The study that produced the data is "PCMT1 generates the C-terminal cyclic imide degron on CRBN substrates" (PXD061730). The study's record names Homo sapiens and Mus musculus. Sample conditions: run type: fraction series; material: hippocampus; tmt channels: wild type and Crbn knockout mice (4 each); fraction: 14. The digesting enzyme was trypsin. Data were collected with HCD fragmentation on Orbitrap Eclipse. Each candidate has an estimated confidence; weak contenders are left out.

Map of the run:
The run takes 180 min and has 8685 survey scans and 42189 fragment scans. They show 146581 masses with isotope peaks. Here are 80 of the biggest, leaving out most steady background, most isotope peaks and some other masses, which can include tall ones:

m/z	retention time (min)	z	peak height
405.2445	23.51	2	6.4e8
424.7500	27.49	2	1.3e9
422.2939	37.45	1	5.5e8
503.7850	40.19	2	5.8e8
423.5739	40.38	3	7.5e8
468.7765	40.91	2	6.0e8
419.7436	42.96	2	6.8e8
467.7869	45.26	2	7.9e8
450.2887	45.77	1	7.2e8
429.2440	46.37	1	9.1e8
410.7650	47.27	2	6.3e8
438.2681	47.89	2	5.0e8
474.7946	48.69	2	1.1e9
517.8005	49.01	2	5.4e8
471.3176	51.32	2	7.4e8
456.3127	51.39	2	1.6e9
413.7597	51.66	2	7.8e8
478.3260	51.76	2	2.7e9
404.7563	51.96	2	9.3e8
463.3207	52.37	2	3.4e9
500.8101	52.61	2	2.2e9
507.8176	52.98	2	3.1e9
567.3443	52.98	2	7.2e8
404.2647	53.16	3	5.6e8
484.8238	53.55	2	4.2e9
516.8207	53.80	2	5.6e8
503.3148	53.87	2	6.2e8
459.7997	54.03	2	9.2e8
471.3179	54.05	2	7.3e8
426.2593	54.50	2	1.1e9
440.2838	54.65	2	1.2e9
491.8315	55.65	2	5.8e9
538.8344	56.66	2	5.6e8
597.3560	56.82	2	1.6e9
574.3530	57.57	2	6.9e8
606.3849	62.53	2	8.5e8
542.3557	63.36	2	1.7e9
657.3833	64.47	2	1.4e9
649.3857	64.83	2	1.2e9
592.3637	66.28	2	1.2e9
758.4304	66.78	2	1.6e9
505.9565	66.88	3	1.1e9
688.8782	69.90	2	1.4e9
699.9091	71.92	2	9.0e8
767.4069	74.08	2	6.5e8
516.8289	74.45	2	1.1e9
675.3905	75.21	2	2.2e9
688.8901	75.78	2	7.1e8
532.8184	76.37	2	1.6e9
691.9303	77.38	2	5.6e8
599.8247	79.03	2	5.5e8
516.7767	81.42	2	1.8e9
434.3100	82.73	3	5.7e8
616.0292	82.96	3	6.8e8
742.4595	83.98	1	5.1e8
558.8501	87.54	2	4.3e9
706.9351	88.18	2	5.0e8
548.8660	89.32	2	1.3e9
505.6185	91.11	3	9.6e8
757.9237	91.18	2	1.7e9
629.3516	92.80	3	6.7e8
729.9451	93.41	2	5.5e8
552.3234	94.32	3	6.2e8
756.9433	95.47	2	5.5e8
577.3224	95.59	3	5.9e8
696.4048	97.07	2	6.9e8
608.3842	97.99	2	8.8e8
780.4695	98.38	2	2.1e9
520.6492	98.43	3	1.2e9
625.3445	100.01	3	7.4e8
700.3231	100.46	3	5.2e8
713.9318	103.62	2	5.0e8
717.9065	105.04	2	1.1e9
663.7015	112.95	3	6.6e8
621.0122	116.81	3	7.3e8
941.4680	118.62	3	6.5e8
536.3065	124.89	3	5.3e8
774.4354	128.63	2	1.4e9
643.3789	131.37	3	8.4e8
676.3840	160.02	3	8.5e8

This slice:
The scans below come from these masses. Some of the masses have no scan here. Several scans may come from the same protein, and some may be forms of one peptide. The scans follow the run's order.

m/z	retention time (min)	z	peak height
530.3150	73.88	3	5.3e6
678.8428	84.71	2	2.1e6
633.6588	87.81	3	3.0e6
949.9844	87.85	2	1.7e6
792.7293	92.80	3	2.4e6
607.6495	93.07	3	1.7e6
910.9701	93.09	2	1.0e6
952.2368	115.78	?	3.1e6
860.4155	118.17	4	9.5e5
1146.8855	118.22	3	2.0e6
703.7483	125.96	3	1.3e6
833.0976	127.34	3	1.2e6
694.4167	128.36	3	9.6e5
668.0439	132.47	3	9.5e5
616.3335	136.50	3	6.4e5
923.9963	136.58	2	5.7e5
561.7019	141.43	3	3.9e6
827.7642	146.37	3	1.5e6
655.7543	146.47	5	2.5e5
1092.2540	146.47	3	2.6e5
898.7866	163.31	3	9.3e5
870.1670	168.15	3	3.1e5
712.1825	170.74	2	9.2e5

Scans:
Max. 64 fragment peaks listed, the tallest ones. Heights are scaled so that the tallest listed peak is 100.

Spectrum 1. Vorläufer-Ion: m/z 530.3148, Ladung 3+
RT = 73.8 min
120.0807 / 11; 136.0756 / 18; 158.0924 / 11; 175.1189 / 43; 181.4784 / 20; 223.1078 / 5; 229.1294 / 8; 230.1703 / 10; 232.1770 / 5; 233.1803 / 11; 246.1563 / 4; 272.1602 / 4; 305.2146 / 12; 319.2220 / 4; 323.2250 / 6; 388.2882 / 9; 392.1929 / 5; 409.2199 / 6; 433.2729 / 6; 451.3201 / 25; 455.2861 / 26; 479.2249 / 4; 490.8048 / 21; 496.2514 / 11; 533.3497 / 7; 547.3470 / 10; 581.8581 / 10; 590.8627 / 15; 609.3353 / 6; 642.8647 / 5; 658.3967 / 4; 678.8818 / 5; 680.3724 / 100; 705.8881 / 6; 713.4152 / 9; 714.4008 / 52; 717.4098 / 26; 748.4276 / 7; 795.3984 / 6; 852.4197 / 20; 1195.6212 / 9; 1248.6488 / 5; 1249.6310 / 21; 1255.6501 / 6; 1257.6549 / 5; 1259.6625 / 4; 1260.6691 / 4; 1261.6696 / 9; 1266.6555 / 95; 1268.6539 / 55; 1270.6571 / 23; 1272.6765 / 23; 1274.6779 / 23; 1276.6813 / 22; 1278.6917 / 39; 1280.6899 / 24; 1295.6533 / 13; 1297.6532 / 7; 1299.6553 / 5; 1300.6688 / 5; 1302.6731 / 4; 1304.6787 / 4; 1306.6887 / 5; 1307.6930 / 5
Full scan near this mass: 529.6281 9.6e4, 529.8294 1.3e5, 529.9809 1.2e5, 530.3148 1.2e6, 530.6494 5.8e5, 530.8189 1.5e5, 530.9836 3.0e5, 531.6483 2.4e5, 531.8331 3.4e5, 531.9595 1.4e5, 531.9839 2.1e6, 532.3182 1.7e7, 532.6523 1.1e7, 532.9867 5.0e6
Interpretation: [TMTpro]-K[TMTpro]GDAISYAR [99%]
Protein: Calcium channel flower homolog (Cacfd1, Q8BG21)
Assignments: 175.1189 is y1+ | 246.1563 is y2+ | 409.2199 is y3+ | 496.2514 is y4+ | 609.3353 is y5+ | 680.3724 is y6+ | 795.3984 is y7+ | 852.4197 is y8+ | 455.2861 is b3++ | 490.8048 is b4++ | 547.3470 is b5++ | 590.8627 is b6++ | 158.0924 is y1-NH3+ | 229.1294 is y2-NH3+ | 392.1929 is y3-NH3+ | 479.2249 is y4-NH3+ | 581.8581 is b6-H2O++ | 272.1602 is internal AIS | 136.0756 is Imm-Y | 305.2146 is tag ion

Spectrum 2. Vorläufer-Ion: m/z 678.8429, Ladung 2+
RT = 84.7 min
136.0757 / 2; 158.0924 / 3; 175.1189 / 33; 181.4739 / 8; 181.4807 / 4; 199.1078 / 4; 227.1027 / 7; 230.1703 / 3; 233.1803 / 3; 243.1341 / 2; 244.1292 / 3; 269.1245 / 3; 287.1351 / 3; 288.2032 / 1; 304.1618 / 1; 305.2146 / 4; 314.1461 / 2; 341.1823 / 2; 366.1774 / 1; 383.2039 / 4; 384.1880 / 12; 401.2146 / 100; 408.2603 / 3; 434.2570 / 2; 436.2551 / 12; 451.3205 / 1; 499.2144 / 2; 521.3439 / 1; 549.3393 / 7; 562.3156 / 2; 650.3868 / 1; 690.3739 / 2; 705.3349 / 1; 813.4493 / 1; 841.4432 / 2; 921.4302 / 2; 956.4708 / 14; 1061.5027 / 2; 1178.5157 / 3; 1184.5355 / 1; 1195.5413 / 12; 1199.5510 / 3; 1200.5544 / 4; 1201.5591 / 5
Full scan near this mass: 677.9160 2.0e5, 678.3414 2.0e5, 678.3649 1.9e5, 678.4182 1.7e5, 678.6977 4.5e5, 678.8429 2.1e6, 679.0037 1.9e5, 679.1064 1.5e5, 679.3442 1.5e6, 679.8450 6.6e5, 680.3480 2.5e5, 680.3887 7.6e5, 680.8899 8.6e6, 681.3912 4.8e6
Interpretation: [TMTpro]-MIEYDPER [99%]
Protein: H/ACA ribonucleoprotein complex subunit DKC1 (Dkc1, Q9ESX5)
Assignments: 175.1189 is y1+ | 304.1618 is y2+ | 401.2146 is y3+ | 921.4302 is y7+ | 436.2551 is b1+ | 549.3393 is b2+ | 841.4432 is b4+ | 956.4708 is b5+ | 158.0924 is y1-NH3+ | 287.1351 is y2-NH3+ | 383.2039 is y3-H2O+ | 384.1880 is y3-NH3+ | 499.2144 is y4-NH3+ | 408.2603 is a1+ | 521.3439 is a2+ | 650.3868 is a3+ | 813.4493 is a4+ | 199.1078 is internal PE-CO | 227.1027 is internal PE | 243.1341 is internal IE | 136.0757 is Imm-Y | 305.2146 is tag ion

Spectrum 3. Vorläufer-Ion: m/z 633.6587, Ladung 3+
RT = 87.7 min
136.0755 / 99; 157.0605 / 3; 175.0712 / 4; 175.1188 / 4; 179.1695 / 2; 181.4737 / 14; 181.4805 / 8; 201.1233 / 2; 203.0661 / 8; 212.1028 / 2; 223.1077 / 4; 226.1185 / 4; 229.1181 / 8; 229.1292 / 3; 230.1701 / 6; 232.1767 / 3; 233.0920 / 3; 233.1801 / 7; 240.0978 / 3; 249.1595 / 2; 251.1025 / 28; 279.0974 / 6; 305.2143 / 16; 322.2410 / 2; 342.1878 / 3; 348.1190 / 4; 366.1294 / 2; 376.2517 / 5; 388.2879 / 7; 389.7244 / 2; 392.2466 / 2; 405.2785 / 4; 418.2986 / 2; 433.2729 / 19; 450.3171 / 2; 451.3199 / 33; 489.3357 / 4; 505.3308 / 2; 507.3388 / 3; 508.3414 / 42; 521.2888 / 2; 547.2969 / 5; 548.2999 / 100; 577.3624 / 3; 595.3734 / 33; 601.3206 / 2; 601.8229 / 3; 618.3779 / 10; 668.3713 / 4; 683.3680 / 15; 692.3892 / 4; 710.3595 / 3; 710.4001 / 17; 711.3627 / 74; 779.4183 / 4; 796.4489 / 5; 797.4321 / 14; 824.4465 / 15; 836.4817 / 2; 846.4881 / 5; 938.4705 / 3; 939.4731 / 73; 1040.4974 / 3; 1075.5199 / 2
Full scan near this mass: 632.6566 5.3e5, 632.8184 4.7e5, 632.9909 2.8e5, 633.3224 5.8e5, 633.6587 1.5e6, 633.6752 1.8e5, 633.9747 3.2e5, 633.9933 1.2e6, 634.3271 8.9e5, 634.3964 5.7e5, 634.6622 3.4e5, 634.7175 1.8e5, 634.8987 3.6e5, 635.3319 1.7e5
Interpretation: [TMTpro]-QDYIDYSDSGK[TMTpro] [99%]
Protein: H/ACA ribonucleoprotein complex subunit DKC1 (Dkc1, Q9ESX5)
Assignments: 451.3199 is y1+ | 508.3414 is y2+ | 595.3734 is y3+ | 710.4001 is y4+ | 797.4321 is y5+ | 1075.5199 is y7+ | 433.2729 is b1+ | 548.2999 is b2+ | 711.3627 is b3+ | 824.4465 is b4+ | 939.4731 is b5+ | 577.3624 is y3-H2O+ | 692.3892 is y4-H2O+ | 779.4183 is y5-H2O+ | 405.2785 is a1+ | 683.3680 is a3+ | 796.4489 is a4+ | 175.0712 is internal SD-CO | 201.1233 is internal ID-CO | 203.0661 is internal SD | 223.1077 is internal YS-CO | 229.1181 is internal ID | 233.0920 is internal YS-H2O | 251.1025 is internal YS | 279.0974 is internal DY | 348.1190 is internal DYS-H2O | 366.1294 is internal DYS | 136.0755 is Imm-Y | 305.2143 is tag ion

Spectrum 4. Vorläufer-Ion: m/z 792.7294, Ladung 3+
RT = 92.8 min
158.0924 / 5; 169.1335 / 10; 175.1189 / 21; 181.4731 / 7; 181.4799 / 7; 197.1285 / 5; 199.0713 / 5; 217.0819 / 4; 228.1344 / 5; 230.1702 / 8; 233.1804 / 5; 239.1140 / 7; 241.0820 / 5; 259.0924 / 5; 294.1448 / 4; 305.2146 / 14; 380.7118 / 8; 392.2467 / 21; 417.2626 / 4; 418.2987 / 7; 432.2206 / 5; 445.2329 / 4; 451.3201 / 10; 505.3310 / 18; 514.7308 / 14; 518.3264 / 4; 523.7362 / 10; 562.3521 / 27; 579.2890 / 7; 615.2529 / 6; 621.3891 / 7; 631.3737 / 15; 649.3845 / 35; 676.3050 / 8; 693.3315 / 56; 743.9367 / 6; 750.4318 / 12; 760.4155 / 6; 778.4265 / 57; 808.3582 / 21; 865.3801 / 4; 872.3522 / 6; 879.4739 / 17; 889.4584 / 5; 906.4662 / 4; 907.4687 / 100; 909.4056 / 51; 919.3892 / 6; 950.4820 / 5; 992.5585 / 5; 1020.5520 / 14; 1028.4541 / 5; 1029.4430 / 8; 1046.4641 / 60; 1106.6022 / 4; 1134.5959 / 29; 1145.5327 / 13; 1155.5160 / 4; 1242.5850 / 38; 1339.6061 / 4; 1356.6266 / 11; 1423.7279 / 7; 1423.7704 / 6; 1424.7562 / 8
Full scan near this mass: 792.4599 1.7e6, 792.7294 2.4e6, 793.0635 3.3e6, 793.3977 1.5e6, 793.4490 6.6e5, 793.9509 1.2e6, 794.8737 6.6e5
Interpretation: [TMTpro]-SLGSEEINPVHTDNFQER [99%]
Protein: Fractalkine (Cx3cl1, O35188)
Assignments: 175.1189 is y1+ | 432.2206 is y3+ | 579.2890 is y4+ | 693.3315 is y5+ | 808.3582 is y6+ | 909.4056 is y7+ | 1046.4641 is y8+ | 523.7362 is y8++ | 1145.5327 is y9+ | 1242.5850 is y10+ | 1356.6266 is y11+ | 392.2467 is b1+ | 505.3310 is b2+ | 562.3521 is b3+ | 649.3845 is b4+ | 778.4265 is b5+ | 907.4687 is b6+ | 1020.5520 is b7+ | 1134.5959 is b8+ | 158.0924 is y1-NH3+ | 676.3050 is y5-NH3+ | 1028.4541 is y8-H2O+ | 1029.4430 is y8-NH3+ | 514.7308 is y8-H2O++ | 1339.6061 is y11-NH3+ | 631.3737 is b4-H2O+ | 760.4155 is b5-H2O+ | 889.4584 is b6-H2O+ | 621.3891 is a4+ | 750.4318 is a5+ | 879.4739 is a6+ | 992.5585 is a7+ | 1106.6022 is a8+ | 169.1335 is internal PV-CO | 197.1285 is internal PV | 199.0713 is internal SE-H2O | 217.0819 is internal SE | 228.1344 is internal IN | 239.1140 is internal HT | 241.0820 is internal EE-H2O | 259.0924 is internal EE | 305.2146 is tag ion

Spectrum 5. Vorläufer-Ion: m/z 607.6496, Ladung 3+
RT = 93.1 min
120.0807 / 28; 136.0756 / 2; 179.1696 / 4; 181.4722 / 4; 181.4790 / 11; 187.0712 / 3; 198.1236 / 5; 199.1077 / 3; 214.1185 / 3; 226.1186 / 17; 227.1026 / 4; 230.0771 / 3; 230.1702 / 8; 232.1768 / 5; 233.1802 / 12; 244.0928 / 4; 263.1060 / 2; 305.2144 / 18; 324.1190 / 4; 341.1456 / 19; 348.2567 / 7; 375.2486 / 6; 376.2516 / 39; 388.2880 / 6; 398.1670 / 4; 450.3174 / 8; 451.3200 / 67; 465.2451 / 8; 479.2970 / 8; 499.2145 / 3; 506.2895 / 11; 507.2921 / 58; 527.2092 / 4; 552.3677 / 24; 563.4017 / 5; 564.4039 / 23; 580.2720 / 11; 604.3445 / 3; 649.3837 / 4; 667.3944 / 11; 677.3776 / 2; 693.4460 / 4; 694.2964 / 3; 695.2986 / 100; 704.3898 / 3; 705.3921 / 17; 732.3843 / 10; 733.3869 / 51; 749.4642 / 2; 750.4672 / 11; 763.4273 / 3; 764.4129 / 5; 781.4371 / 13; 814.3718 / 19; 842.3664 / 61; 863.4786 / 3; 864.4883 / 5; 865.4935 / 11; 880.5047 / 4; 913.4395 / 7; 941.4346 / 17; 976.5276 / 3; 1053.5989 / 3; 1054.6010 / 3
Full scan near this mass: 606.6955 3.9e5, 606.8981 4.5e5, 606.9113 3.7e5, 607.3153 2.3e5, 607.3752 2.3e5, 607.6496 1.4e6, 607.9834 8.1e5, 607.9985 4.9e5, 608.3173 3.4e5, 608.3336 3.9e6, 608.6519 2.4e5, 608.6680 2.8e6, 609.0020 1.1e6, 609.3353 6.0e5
Interpretation: [TMTpro]-C[Carbamidomethyl]DDFVVNDTK[TMTpro] [99%]
Protein: Ubiquitin carboxyl-terminal hydrolase 3 (Usp3, Q91W36)
Assignments: 451.3200 is y1+ | 552.3677 is y2+ | 667.3944 is y3+ | 781.4371 is y4+ | 880.5047 is y5+ | 465.2451 is b1+ | 580.2720 is b2+ | 695.2986 is b3+ | 842.3664 is b4+ | 941.4346 is b5+ | 649.3837 is y3-H2O+ | 763.4273 is y4-H2O+ | 764.4129 is y4-NH3+ | 863.4786 is y5-NH3+ | 814.3718 is a4+ | 913.4395 is a5+ | 214.1185 is internal VN | 230.0771 is internal ND | 120.0807 is Imm-F | 305.2144 is tag ion
Another precursor seems to contribute: [TMTpro]-AMPEPQDGELK[TMTpro], 3+, precursor 608.33. Ions: 507.2921 is b2+ | 564.4039 is y2+ | 604.3445 is b3+ | 693.4460 is y3+ | 733.3869 is b4+ | 750.4672 is y4+ | 865.4935 is y5+

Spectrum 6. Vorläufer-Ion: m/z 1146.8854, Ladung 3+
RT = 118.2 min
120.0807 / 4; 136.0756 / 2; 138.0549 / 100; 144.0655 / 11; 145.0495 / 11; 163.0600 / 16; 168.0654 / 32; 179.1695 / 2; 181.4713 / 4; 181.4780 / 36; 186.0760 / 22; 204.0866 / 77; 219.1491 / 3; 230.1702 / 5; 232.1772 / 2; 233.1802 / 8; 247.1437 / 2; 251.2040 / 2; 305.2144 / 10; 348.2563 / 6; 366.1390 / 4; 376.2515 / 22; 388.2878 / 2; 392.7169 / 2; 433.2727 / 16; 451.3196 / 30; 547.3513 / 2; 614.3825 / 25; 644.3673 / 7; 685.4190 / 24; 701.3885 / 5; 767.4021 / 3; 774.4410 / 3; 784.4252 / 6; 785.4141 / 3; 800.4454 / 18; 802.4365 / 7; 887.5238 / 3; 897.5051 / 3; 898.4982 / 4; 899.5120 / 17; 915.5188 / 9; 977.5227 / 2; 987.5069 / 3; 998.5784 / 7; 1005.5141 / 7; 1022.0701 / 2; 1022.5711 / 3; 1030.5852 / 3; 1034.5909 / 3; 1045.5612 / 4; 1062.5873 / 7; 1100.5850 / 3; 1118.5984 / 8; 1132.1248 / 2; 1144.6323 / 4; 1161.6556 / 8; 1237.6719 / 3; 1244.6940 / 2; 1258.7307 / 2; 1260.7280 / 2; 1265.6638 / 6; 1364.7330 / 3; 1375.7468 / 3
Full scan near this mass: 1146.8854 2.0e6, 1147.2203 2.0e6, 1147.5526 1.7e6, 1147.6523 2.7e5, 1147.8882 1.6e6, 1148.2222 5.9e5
Interpretation: [TMTpro]-AGPN[Glycan:HexNAc2Hex6]GTLFVVDAYK[TMTpro] [90%]
Protein: Adipocyte plasma membrane-associated protein (Apmap, Q9D7N9)
Assignments: 451.3196 is y1+ | 614.3825 is y2+ | 685.4190 is y3+ | 800.4454 is y4+ | 899.5120 is y5+ | 998.5784 is y6+ | 1258.7307 is y8+ | 376.2515 is b1+ | 433.2727 is b2+ | 644.3673 is b4+ | 701.3885 is b5+ | 802.4365 is b6+ | 915.5188 is b7+ | 1062.5873 is b8+ | 1161.6556 is b9+ | 1260.7280 is b10+ | 1375.7468 is b11+ | 784.4252 is b6-H2O+ | 785.4141 is b6-NH3+ | 897.5051 is b7-H2O+ | 898.4982 is b7-NH3+ | 1045.5612 is b8-NH3+ | 1144.6323 is b9-NH3+ | 348.2563 is a1+ | 774.4410 is a6+ | 887.5238 is a7+ | 1034.5909 is a8+ | 138.0549 is ox HexNAc fragment | 144.0655 is ox HexNAc fragment | 168.0654 is ox HexNAc-2H2O | 186.0760 is ox HexNAc-H2O | 204.0866 is ox HexNAc | 366.1390 is ox HexHexNAc | 1030.5852 is Y0++ | 1132.1248 is Y1++ | 219.1491 is internal FV-CO | 247.1437 is internal FV | 120.0807 is Imm-F | 136.0756 is Imm-Y | 305.2144 is tag ion

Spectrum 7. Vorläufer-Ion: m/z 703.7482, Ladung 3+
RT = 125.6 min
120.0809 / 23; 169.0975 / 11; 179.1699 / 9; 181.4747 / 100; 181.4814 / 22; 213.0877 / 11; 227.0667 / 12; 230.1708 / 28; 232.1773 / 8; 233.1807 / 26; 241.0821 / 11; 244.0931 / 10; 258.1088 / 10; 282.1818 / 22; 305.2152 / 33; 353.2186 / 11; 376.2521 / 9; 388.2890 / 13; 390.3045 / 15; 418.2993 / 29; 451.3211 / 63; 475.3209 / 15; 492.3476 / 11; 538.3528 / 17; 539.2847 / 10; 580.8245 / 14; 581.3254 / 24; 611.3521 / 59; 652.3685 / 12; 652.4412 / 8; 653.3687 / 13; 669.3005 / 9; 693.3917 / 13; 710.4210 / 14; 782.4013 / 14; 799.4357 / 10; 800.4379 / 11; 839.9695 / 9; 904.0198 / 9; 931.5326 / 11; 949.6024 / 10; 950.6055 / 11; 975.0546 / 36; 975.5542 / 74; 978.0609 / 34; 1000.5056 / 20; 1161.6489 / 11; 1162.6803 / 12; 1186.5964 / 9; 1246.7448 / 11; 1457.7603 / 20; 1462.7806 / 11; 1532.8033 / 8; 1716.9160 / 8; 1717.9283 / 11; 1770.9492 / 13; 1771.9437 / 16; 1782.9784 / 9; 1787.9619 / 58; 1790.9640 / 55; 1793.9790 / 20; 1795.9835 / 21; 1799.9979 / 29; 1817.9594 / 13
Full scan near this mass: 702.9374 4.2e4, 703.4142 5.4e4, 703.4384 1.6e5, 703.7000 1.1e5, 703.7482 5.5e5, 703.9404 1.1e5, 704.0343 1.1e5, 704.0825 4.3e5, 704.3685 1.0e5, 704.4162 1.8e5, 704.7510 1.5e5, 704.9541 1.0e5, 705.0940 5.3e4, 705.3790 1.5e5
Interpretation: [TMTpro]-LGW[Dioxidation]VRPDLGQLSK[TMTpro] [40%]
Protein: NADH dehydrogenase [ubiquinone] 1 alpha subcomplex subunit 8 (Ndufa8, Q9DCJ5), if the peptide is right
Assignments: 451.3211 is y1+ | 538.3528 is y2+ | 949.6024 is y6+ | 418.2993 is b1+ | 475.3209 is b2+ | 693.3917 is b3+ | 580.8245 is b7++ | 931.5326 is b5-NH3+ | 390.3045 is a1+ | 305.2152 is tag ion | 950.6055 is y6+ isotope

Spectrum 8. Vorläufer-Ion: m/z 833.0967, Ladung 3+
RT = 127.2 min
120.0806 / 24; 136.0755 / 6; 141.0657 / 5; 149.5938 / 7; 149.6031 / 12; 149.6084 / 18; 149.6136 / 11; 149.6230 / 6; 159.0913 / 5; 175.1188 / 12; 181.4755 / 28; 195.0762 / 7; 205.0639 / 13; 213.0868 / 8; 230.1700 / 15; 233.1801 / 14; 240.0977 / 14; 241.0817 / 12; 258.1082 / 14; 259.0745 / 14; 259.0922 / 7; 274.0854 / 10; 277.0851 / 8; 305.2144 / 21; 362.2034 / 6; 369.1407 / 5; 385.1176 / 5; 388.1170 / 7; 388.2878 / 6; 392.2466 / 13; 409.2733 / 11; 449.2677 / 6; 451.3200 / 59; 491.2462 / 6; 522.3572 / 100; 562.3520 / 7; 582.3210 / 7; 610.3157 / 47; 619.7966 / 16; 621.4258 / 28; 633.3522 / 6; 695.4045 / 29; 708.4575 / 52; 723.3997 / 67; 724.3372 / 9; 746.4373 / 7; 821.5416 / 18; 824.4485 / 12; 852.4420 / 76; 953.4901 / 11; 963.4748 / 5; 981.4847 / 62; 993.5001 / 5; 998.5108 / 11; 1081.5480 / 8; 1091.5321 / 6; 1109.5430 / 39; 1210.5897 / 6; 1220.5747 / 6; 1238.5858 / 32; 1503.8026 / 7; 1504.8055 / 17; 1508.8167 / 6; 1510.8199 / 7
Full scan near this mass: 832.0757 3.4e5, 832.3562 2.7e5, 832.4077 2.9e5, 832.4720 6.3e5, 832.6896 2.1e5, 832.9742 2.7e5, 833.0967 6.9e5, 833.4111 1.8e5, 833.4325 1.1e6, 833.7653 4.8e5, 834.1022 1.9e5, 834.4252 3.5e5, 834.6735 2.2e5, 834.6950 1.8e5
Interpretation: [TMTpro]-SW[Dioxidation]IEEQEM[Oxidation]GSFLSVAK[TMTpro] [90%]
Protein: Cytosol aminopeptidase (Lap3, Q9CPY7)
Assignments: 451.3200 is y1+ | 522.3572 is y2+ | 621.4258 is y3+ | 708.4575 is y4+ | 821.5416 is y5+ | 392.2466 is b1+ | 610.3157 is b2+ | 723.3997 is b3+ | 852.4420 is b4+ | 981.4847 is b5+ | 1109.5430 is b6+ | 1238.5858 is b7+ | 963.4748 is b5-H2O+ | 1091.5321 is b6-H2O+ | 1220.5747 is b7-H2O+ | 582.3210 is a2+ | 695.4045 is a3+ | 824.4485 is a4+ | 953.4901 is a5+ | 1081.5480 is a6+ | 1210.5897 is a7+ | 205.0639 is internal M[Oxidation]G | 240.0977 is internal EQ-H2O | 241.0817 is internal EE-H2O | 258.1082 is internal EQ | 259.0745 is internal EM[Oxidation]-H2O | 259.0922 is internal EE | 277.0851 is internal EM[Oxidation] | 120.0806 is Imm-F | 159.0913 is Imm-W | 305.2144 is tag ion

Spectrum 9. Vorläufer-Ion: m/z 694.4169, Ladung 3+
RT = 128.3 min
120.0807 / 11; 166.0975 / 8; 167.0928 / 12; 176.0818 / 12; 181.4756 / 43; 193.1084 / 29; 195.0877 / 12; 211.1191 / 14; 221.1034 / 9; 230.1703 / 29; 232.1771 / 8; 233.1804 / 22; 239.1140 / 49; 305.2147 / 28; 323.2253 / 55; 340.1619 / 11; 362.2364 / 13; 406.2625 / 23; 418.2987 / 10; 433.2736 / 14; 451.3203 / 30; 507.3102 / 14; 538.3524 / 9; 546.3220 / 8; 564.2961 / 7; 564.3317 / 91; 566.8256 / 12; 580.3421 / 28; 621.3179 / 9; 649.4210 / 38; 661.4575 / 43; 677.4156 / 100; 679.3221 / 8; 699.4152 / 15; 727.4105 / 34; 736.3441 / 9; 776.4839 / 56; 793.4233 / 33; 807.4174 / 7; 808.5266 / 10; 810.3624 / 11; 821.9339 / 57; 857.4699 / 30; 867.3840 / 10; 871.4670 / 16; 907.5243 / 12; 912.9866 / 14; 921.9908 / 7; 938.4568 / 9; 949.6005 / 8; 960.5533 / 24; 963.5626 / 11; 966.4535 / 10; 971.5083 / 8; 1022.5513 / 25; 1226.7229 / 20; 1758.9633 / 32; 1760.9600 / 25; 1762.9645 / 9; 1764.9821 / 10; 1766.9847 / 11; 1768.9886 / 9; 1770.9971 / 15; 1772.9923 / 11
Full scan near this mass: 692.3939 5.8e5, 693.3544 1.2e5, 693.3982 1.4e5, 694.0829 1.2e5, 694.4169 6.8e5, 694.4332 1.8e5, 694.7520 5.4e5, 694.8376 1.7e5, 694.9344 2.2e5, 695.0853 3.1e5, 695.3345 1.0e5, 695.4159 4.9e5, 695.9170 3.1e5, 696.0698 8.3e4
Interpretation: [TMTpro]-LGW[Trp->Kynurenin]VRPDLGQLSK[TMTpro] [30%]
Protein: NADH dehydrogenase [ubiquinone] 1 alpha subcomplex subunit 8 (Ndufa8, Q9DCJ5), if the peptide is right
Assignments: 451.3203 is y1+ | 538.3524 is y2+ | 949.6005 is y6+ | 418.2987 is b1+ | 566.8256 is b7++ | 305.2147 is tag ion

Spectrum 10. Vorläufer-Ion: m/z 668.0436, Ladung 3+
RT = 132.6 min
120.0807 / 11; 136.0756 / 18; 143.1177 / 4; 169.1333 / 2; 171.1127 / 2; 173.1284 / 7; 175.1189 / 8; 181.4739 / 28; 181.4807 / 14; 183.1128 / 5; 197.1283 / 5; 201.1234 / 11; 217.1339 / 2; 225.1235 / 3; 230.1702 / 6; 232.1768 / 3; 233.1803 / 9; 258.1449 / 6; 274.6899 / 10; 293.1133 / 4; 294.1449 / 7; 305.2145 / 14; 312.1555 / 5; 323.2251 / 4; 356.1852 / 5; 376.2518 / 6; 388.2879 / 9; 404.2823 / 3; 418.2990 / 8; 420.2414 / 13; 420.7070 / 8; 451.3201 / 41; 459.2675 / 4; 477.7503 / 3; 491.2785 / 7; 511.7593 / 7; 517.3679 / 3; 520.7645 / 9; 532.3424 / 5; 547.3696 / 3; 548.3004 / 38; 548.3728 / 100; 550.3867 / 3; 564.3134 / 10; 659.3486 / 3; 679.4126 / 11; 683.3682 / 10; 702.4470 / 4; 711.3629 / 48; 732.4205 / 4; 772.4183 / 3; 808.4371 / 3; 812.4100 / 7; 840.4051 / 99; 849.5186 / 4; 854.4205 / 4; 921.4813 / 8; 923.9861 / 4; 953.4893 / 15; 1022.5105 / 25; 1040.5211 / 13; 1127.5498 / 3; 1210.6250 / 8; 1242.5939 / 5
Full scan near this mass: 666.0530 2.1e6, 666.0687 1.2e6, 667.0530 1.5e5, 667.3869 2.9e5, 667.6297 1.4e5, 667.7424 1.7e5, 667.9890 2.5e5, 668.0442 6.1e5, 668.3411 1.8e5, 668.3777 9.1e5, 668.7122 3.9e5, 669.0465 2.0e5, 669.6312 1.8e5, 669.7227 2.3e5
Interpretation: [TMTpro]-DAGYEISLGLMPK[TMTpro] [99%]
Protein: Alpha-aminoadipic semialdehyde synthase, mitochondrial (Aass, Q99K67)
Assignments: 451.3201 is y1+ | 548.3728 is y2+ | 274.6899 is y2++ | 679.4126 is y3+ | 849.5186 is y5+ | 420.2414 is b1+ | 491.2785 is b2+ | 548.3004 is b3+ | 711.3629 is b4+ | 840.4051 is b5+ | 953.4893 is b6+ | 1040.5211 is b7+ | 1210.6250 is b9+ | 1022.5105 is b7-H2O+ | 683.3682 is a4+ | 812.4100 is a5+ | 143.1177 is internal LG-CO | 171.1127 is internal LG | 173.1284 is internal IS-CO | 183.1128 is internal IS-H2O | 201.1234 is internal IS | 258.1449 is internal SLG | 293.1133 is internal YE | 136.0756 is Imm-Y | 305.2145 is tag ion

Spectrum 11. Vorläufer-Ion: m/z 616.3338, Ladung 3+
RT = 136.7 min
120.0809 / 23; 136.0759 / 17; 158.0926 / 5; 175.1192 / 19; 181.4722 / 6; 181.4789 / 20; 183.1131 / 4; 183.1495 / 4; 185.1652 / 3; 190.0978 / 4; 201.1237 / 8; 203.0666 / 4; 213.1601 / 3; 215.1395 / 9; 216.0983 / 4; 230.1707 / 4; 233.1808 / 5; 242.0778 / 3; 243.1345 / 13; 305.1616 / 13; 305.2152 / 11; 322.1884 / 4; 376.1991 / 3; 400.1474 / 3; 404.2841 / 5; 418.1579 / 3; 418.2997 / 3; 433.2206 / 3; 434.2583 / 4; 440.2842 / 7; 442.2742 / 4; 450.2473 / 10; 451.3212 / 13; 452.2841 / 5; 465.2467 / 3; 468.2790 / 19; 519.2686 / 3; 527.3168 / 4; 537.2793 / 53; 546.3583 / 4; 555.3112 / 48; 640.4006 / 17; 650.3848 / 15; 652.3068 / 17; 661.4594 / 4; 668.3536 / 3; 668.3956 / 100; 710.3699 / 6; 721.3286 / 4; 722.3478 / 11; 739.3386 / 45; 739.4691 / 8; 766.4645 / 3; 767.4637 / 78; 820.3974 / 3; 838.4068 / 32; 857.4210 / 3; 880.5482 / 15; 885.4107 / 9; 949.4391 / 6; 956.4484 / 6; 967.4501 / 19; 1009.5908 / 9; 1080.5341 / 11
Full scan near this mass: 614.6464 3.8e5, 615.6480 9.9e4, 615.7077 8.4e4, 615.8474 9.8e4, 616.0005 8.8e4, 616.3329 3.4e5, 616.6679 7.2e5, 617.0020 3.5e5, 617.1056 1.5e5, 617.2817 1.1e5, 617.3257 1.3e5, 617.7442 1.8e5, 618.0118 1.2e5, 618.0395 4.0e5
Interpretation: [TMTpro]-YSLVLEVSDSGAFR [99%]
Protein: Adipocyte plasma membrane-associated protein (Apmap, Q9D7N9)
Assignments: 175.1192 is y1+ | 322.1884 is y2+ | 450.2473 is y4+ | 537.2793 is y5+ | 652.3068 is y6+ | 739.3386 is y7+ | 838.4068 is y8+ | 967.4501 is y9+ | 1080.5341 is y10+ | 468.2790 is b1+ | 555.3112 is b2+ | 668.3956 is b3+ | 767.4637 is b4+ | 880.5482 is b5+ | 1009.5908 is b6+ | 158.0926 is y1-NH3+ | 305.1616 is y2-NH3+ | 376.1991 is y3-NH3+ | 433.2206 is y4-NH3+ | 519.2686 is y5-H2O+ | 721.3286 is y7-H2O+ | 820.3974 is y8-H2O+ | 949.4391 is y9-H2O+ | 650.3848 is b3-H2O+ | 440.2842 is a1+ | 527.3168 is a2+ | 640.4006 is a3+ | 739.4691 is a4+ | 183.1131 is internal SL-H2O | 185.1652 is internal LV-CO | 201.1237 is internal SL | 203.0666 is internal SD | 213.1601 is internal LV | 215.1395 is internal LE-CO | 216.0983 is internal SGA | 243.1345 is internal LE | 120.0809 is Imm-F | 136.0759 is Imm-Y | 305.2152 is tag ion

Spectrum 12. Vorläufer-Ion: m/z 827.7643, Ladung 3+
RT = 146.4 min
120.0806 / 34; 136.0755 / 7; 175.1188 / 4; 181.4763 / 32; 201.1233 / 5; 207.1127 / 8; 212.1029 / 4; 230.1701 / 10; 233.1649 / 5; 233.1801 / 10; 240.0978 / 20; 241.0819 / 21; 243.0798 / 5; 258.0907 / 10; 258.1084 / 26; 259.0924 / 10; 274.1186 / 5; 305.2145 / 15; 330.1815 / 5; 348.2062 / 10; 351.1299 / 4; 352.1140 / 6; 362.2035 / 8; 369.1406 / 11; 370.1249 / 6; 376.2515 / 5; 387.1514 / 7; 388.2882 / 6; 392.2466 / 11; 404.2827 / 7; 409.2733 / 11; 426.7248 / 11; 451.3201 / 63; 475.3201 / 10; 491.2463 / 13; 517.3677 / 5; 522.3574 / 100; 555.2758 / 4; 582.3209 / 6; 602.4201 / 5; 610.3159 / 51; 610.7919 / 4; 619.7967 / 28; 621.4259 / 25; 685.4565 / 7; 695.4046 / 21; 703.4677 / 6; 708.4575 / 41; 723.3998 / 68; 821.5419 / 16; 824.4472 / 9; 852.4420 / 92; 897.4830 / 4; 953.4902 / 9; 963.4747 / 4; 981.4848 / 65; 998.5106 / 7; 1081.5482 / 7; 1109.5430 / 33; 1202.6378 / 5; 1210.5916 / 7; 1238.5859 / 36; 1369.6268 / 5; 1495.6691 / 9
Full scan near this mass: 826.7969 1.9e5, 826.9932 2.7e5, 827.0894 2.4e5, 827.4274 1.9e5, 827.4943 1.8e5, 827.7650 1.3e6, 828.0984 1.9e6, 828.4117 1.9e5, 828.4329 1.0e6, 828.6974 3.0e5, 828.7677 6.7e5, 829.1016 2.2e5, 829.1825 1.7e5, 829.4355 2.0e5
Against scan 8, the neutral mass is about 16.00 Da lighter. Recurring here: that scan's b5+, b6+, b7+, y1+, y2+, y3+, y4+ and y5+.
Interpretation: [TMTpro]-SW[Dioxidation]IEEQEMGSFLSVAK[TMTpro] [90%]
Protein: Cytosol aminopeptidase (Lap3, Q9CPY7)
Assignments: 451.3201 is y1+ | 522.3574 is y2+ | 621.4259 is y3+ | 708.4575 is y4+ | 821.5419 is y5+ | 392.2466 is b1+ | 610.3159 is b2+ | 723.3998 is b3+ | 852.4420 is b4+ | 981.4848 is b5+ | 1109.5430 is b6+ | 1238.5859 is b7+ | 1369.6268 is b8+ | 963.4747 is b5-H2O+ | 1495.6691 is b10-H2O+ | 582.3209 is a2+ | 695.4046 is a3+ | 824.4472 is a4+ | 953.4902 is a5+ | 1081.5482 is a6+ | 1210.5916 is a7+ | 201.1233 is internal LS | 240.0978 is internal EQ-H2O | 241.0819 is internal EE-H2O | 258.1084 is internal EQ | 259.0924 is internal EE | 369.1406 is internal EEQ-H2O | 387.1514 is internal EEQ | 120.0806 is Imm-F | 305.2145 is tag ion

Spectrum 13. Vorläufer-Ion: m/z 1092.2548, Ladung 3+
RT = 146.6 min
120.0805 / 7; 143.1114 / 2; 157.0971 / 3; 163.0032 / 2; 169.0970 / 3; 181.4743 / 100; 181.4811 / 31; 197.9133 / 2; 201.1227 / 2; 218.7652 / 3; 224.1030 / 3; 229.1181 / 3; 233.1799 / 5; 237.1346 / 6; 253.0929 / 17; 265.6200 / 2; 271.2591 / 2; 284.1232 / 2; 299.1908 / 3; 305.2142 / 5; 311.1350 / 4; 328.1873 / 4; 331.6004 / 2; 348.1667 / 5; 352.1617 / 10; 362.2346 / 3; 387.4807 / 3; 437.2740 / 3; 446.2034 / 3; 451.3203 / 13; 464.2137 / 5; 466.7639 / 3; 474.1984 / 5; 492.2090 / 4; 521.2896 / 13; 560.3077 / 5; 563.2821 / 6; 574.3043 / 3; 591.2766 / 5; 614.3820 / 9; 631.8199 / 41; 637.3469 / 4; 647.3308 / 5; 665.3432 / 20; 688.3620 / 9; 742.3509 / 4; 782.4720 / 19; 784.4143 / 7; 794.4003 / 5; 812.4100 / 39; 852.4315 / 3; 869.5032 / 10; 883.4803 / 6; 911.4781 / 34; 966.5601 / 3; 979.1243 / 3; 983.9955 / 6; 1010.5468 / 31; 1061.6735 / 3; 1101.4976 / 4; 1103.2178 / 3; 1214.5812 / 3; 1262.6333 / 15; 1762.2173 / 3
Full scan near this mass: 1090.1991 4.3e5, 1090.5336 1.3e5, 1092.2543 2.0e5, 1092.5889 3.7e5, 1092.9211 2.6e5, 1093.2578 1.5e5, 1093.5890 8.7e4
Interpretation: [TMTpro]-TDGSFVVHDIPSGSYVVEVISPAYK[TMTpro] [99%]
Protein: Endoplasmic reticulum membrane protein complex subunit 7 (Emc7, Q9EP72)
Assignments: 451.3203 is y1+ | 614.3820 is y2+ | 782.4720 is y4+ | 869.5032 is y5+ | 521.2896 is b2+ | 665.3432 is b4+ | 812.4100 is b5+ | 911.4781 is b6+ | 1010.5468 is b7+ | 574.3043 is b8++ | 1262.6333 is b9+ | 631.8199 is b9++ | 688.3620 is b10++ | 852.4315 is b14++ | 647.3308 is b4-H2O+ | 794.4003 is b5-H2O+ | 637.3469 is a4+ | 784.4143 is a5+ | 883.4803 is a6+ | 169.0970 is internal PA | 201.1227 is internal IS | 229.1181 is internal DI | 237.1346 is internal VH | 253.0929 is internal HD | 328.1873 is internal VVE | 352.1617 is internal VHD | 492.2090 is internal PSGSY | 591.2766 is internal PSGSYV | 120.0805 is Imm-F | 305.2142 is tag ion

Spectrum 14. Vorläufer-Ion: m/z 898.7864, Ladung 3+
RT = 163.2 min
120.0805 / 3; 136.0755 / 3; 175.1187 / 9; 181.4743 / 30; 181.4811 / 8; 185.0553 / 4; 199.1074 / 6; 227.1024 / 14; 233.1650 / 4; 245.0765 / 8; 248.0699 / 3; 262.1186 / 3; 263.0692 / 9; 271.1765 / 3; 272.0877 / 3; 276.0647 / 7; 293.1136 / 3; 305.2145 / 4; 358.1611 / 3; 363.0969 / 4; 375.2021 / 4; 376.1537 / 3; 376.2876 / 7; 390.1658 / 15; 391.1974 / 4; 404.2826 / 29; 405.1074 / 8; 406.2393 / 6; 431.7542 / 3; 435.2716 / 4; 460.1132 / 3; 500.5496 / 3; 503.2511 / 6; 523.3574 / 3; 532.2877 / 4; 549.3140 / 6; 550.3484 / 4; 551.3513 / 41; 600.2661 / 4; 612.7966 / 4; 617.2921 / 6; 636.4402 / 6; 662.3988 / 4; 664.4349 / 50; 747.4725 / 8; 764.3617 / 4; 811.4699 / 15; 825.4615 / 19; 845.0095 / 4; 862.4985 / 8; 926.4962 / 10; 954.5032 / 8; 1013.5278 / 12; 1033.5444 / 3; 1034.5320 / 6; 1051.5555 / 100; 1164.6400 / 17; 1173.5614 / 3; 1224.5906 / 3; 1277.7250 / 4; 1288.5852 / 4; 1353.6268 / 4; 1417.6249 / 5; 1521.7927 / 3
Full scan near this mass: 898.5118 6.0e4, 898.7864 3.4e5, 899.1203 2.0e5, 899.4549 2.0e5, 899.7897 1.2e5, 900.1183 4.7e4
Interpretation: [TMTpro]-VFIM[Oxidation]DSC[Carbamidomethyl]DELIPEYLNFIR [99%]
Protein: Heat shock protein HSP 90-beta (Hsp90ab1, P11499)
Assignments: 175.1187 is y1+ | 435.2716 is y3+ | 549.3140 is y4+ | 662.3988 is y5+ | 825.4615 is y6+ | 954.5032 is y7+ | 1051.5555 is y8+ | 1164.6400 is y9+ | 1277.7250 is y10+ | 1521.7927 is y12+ | 764.3617 is y18+++ | 404.2826 is b1+ | 551.3513 is b2+ | 664.4349 is b3+ | 811.4699 is b4+ | 926.4962 is b5+ | 1013.5278 is b6+ | 1173.5614 is b7+ | 1288.5852 is b8+ | 1417.6249 is b9+ | 271.1765 is y2-NH3+ | 532.2877 is y4-NH3+ | 1033.5444 is y8-H2O+ | 1034.5320 is y8-NH3+ | 747.4725 is b4-CH4SO+ | 862.4985 is b5-CH4SO+ | 1224.5906 is b8-CH4SO+ | 1353.6268 is b9-CH4SO+ | 376.2876 is a1+ | 523.3574 is a2+ | 636.4402 is a3+ | 199.1074 is internal PE-CO | 227.1024 is internal PE | 245.0765 is internal DE | 248.0699 is internal SC[Carbamidomethyl] | 262.1186 is internal NF | 263.0692 is internal M[Oxidation]D | 276.0647 is internal C[Carbamidomethyl]D | 293.1136 is internal EY | 358.1611 is internal DEL | 363.0969 is internal DSC[Carbamidomethyl] | 375.2021 is internal LNF | 376.1537 is internal IM[Oxidation]D | 390.1658 is internal PEY | 391.1974 is internal YLN | 405.1074 is internal C[Carbamidomethyl]DE | 503.2511 is internal IPEY | 617.2921 is internal PEYLN | 120.0805 is Imm-F | 136.0755 is Imm-Y | 305.2145 is tag ion

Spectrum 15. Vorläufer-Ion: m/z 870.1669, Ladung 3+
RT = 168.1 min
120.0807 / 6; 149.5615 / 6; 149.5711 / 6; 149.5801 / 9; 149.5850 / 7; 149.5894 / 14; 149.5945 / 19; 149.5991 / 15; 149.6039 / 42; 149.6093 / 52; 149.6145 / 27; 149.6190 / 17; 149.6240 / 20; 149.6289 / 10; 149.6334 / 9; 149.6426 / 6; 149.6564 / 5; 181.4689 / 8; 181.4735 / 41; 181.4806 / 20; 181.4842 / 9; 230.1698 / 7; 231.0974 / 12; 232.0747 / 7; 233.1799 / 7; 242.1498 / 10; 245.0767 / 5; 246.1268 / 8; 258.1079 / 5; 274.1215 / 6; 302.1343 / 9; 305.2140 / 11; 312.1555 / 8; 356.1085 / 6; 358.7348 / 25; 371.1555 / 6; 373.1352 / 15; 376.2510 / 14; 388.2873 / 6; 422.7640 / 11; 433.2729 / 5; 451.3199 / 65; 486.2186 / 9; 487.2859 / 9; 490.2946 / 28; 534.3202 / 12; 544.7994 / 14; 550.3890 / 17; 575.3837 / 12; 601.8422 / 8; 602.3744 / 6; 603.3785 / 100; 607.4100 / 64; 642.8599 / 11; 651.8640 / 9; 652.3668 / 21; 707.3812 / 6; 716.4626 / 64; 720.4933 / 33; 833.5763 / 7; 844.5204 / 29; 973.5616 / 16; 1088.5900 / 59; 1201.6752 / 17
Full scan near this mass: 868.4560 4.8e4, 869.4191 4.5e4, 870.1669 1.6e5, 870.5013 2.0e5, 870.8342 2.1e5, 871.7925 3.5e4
Interpretation: [TMTpro]-AGGILQEDITEAC[Carbamidomethyl]LILGVK[TMTpro] [99%]
Protein: Alpha-aminoadipic semialdehyde synthase, mitochondrial (Aass, Q99K67)
Assignments: 451.3199 is y1+ | 550.3890 is y2+ | 607.4100 is y3+ | 720.4933 is y4+ | 833.5763 is y5+ | 376.2510 is b1+ | 433.2729 is b2+ | 490.2946 is b3+ | 603.3785 is b4+ | 716.4626 is b5+ | 844.5204 is b6+ | 973.5616 is b7+ | 1088.5900 is b8+ | 1201.6752 is b9+ | 575.3837 is a4+ | 231.0974 is internal TE | 232.0747 is internal AC[Carbamidomethyl] | 242.1498 is internal LQ | 245.0767 is internal ED | 246.1268 is internal C[Carbamidomethyl]L-CO | 258.1079 is internal QE | 274.1215 is internal C[Carbamidomethyl]L | 302.1343 is internal TEA | 373.1352 is internal QED | 486.2186 is internal LQED | 305.2140 is tag ion

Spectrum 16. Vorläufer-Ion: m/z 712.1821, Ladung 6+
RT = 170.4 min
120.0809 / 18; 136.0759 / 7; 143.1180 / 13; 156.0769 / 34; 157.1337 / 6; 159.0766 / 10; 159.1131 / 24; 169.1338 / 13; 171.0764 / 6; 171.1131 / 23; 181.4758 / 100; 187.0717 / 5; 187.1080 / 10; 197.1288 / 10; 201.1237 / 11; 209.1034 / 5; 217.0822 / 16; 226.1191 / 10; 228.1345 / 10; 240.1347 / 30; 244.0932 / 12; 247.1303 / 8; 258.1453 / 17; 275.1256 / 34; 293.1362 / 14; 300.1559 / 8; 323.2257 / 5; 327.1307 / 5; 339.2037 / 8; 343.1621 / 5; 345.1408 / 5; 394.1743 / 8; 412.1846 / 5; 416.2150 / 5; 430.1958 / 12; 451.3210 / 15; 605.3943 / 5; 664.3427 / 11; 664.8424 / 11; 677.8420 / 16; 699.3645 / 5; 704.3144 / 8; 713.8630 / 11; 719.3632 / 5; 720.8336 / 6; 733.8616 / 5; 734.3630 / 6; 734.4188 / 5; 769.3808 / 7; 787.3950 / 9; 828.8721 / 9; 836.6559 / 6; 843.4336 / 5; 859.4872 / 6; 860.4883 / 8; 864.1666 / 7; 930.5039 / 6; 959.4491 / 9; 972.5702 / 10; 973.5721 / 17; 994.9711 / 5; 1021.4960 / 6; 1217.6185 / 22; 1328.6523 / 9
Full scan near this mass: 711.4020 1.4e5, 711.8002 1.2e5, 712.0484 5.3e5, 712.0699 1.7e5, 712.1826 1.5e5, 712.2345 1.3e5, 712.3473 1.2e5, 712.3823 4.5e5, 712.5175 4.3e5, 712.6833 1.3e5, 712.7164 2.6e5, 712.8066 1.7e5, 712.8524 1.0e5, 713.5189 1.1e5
Interpretation: unassigned

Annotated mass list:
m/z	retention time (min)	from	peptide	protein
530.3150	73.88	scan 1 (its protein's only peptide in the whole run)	[TMTpro]-K[TMTpro]GDAISYAR	Cacfd1 (rests on one peptide)
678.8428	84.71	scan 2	[TMTpro]-MIEYDPER	Dkc1
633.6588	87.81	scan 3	[TMTpro]-QDYIDYSDSGK[TMTpro]	Dkc1
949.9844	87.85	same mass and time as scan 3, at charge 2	[TMTpro]-QDYIDYSDSGK[TMTpro]	Dkc1
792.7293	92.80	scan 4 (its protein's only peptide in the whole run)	[TMTpro]-SLGSEEINPVHTDNFQER	Cx3cl1 (rests on one peptide)
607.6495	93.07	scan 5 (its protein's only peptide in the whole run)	[TMTpro]-C[Carbamidomethyl]DDFVVNDTK[TMTpro]	Usp3 (rests on one peptide)
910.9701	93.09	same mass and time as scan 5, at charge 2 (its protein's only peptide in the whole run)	[TMTpro]-C[Carbamidomethyl]DDFVVNDTK[TMTpro]	Usp3 (rests on one peptide)
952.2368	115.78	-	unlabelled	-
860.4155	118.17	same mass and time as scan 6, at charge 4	[TMTpro]-AGPN[Glycan:HexNAc2Hex6]GTLFVVDAYK[TMTpro]	Apmap
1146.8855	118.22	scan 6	[TMTpro]-AGPN[Glycan:HexNAc2Hex6]GTLFVVDAYK[TMTpro]	Apmap
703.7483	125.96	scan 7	[TMTpro]-LGW[Dioxidation]VRPDLGQLSK[TMTpro] (only a guess)	Ndufa8, if the peptide is right
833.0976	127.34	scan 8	[TMTpro]-SW[Dioxidation]IEEQEM[Oxidation]GSFLSVAK[TMTpro]	Lap3
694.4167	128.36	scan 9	[TMTpro]-LGW[Trp->Kynurenin]VRPDLGQLSK[TMTpro] (only a guess)	Ndufa8, if the peptide is right
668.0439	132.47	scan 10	[TMTpro]-DAGYEISLGLMPK[TMTpro]	Aass
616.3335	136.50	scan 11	[TMTpro]-YSLVLEVSDSGAFR	Apmap
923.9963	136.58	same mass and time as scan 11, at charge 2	[TMTpro]-YSLVLEVSDSGAFR	Apmap
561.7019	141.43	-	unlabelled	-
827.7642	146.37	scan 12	[TMTpro]-SW[Dioxidation]IEEQEMGSFLSVAK[TMTpro]	Lap3
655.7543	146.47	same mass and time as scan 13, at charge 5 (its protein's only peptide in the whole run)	[TMTpro]-TDGSFVVHDIPSGSYVVEVISPAYK[TMTpro]	Emc7 (rests on one peptide)
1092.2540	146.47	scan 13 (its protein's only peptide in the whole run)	[TMTpro]-TDGSFVVHDIPSGSYVVEVISPAYK[TMTpro]	Emc7 (rests on one peptide)
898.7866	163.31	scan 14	[TMTpro]-VFIM[Oxidation]DSC[Carbamidomethyl]DELIPEYLNFIR	Hsp90ab1
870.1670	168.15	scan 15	[TMTpro]-AGGILQEDITEAC[Carbamidomethyl]LILGVK[TMTpro]	Aass
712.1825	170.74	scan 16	unlabelled	-

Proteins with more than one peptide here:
- Scans 2 and 3: 2 peptides of H/ACA ribonucleoprotein complex subunit DKC1 (Dkc1, Q9ESX5). These scans cover residues 204-211 and 414-424 of its 509 residues.
- Scans 6 and 11: 2 peptides of Adipocyte plasma membrane-associated protein (Apmap, Q9D7N9). These scans cover residues 156-169 and 360-373 of its 415 residues.
- Scans 10 and 15: 2 peptides of Alpha-aminoadipic semialdehyde synthase, mitochondrial (Aass, Q99K67). These scans cover residues 75-93 and 200-212 of its 926 residues.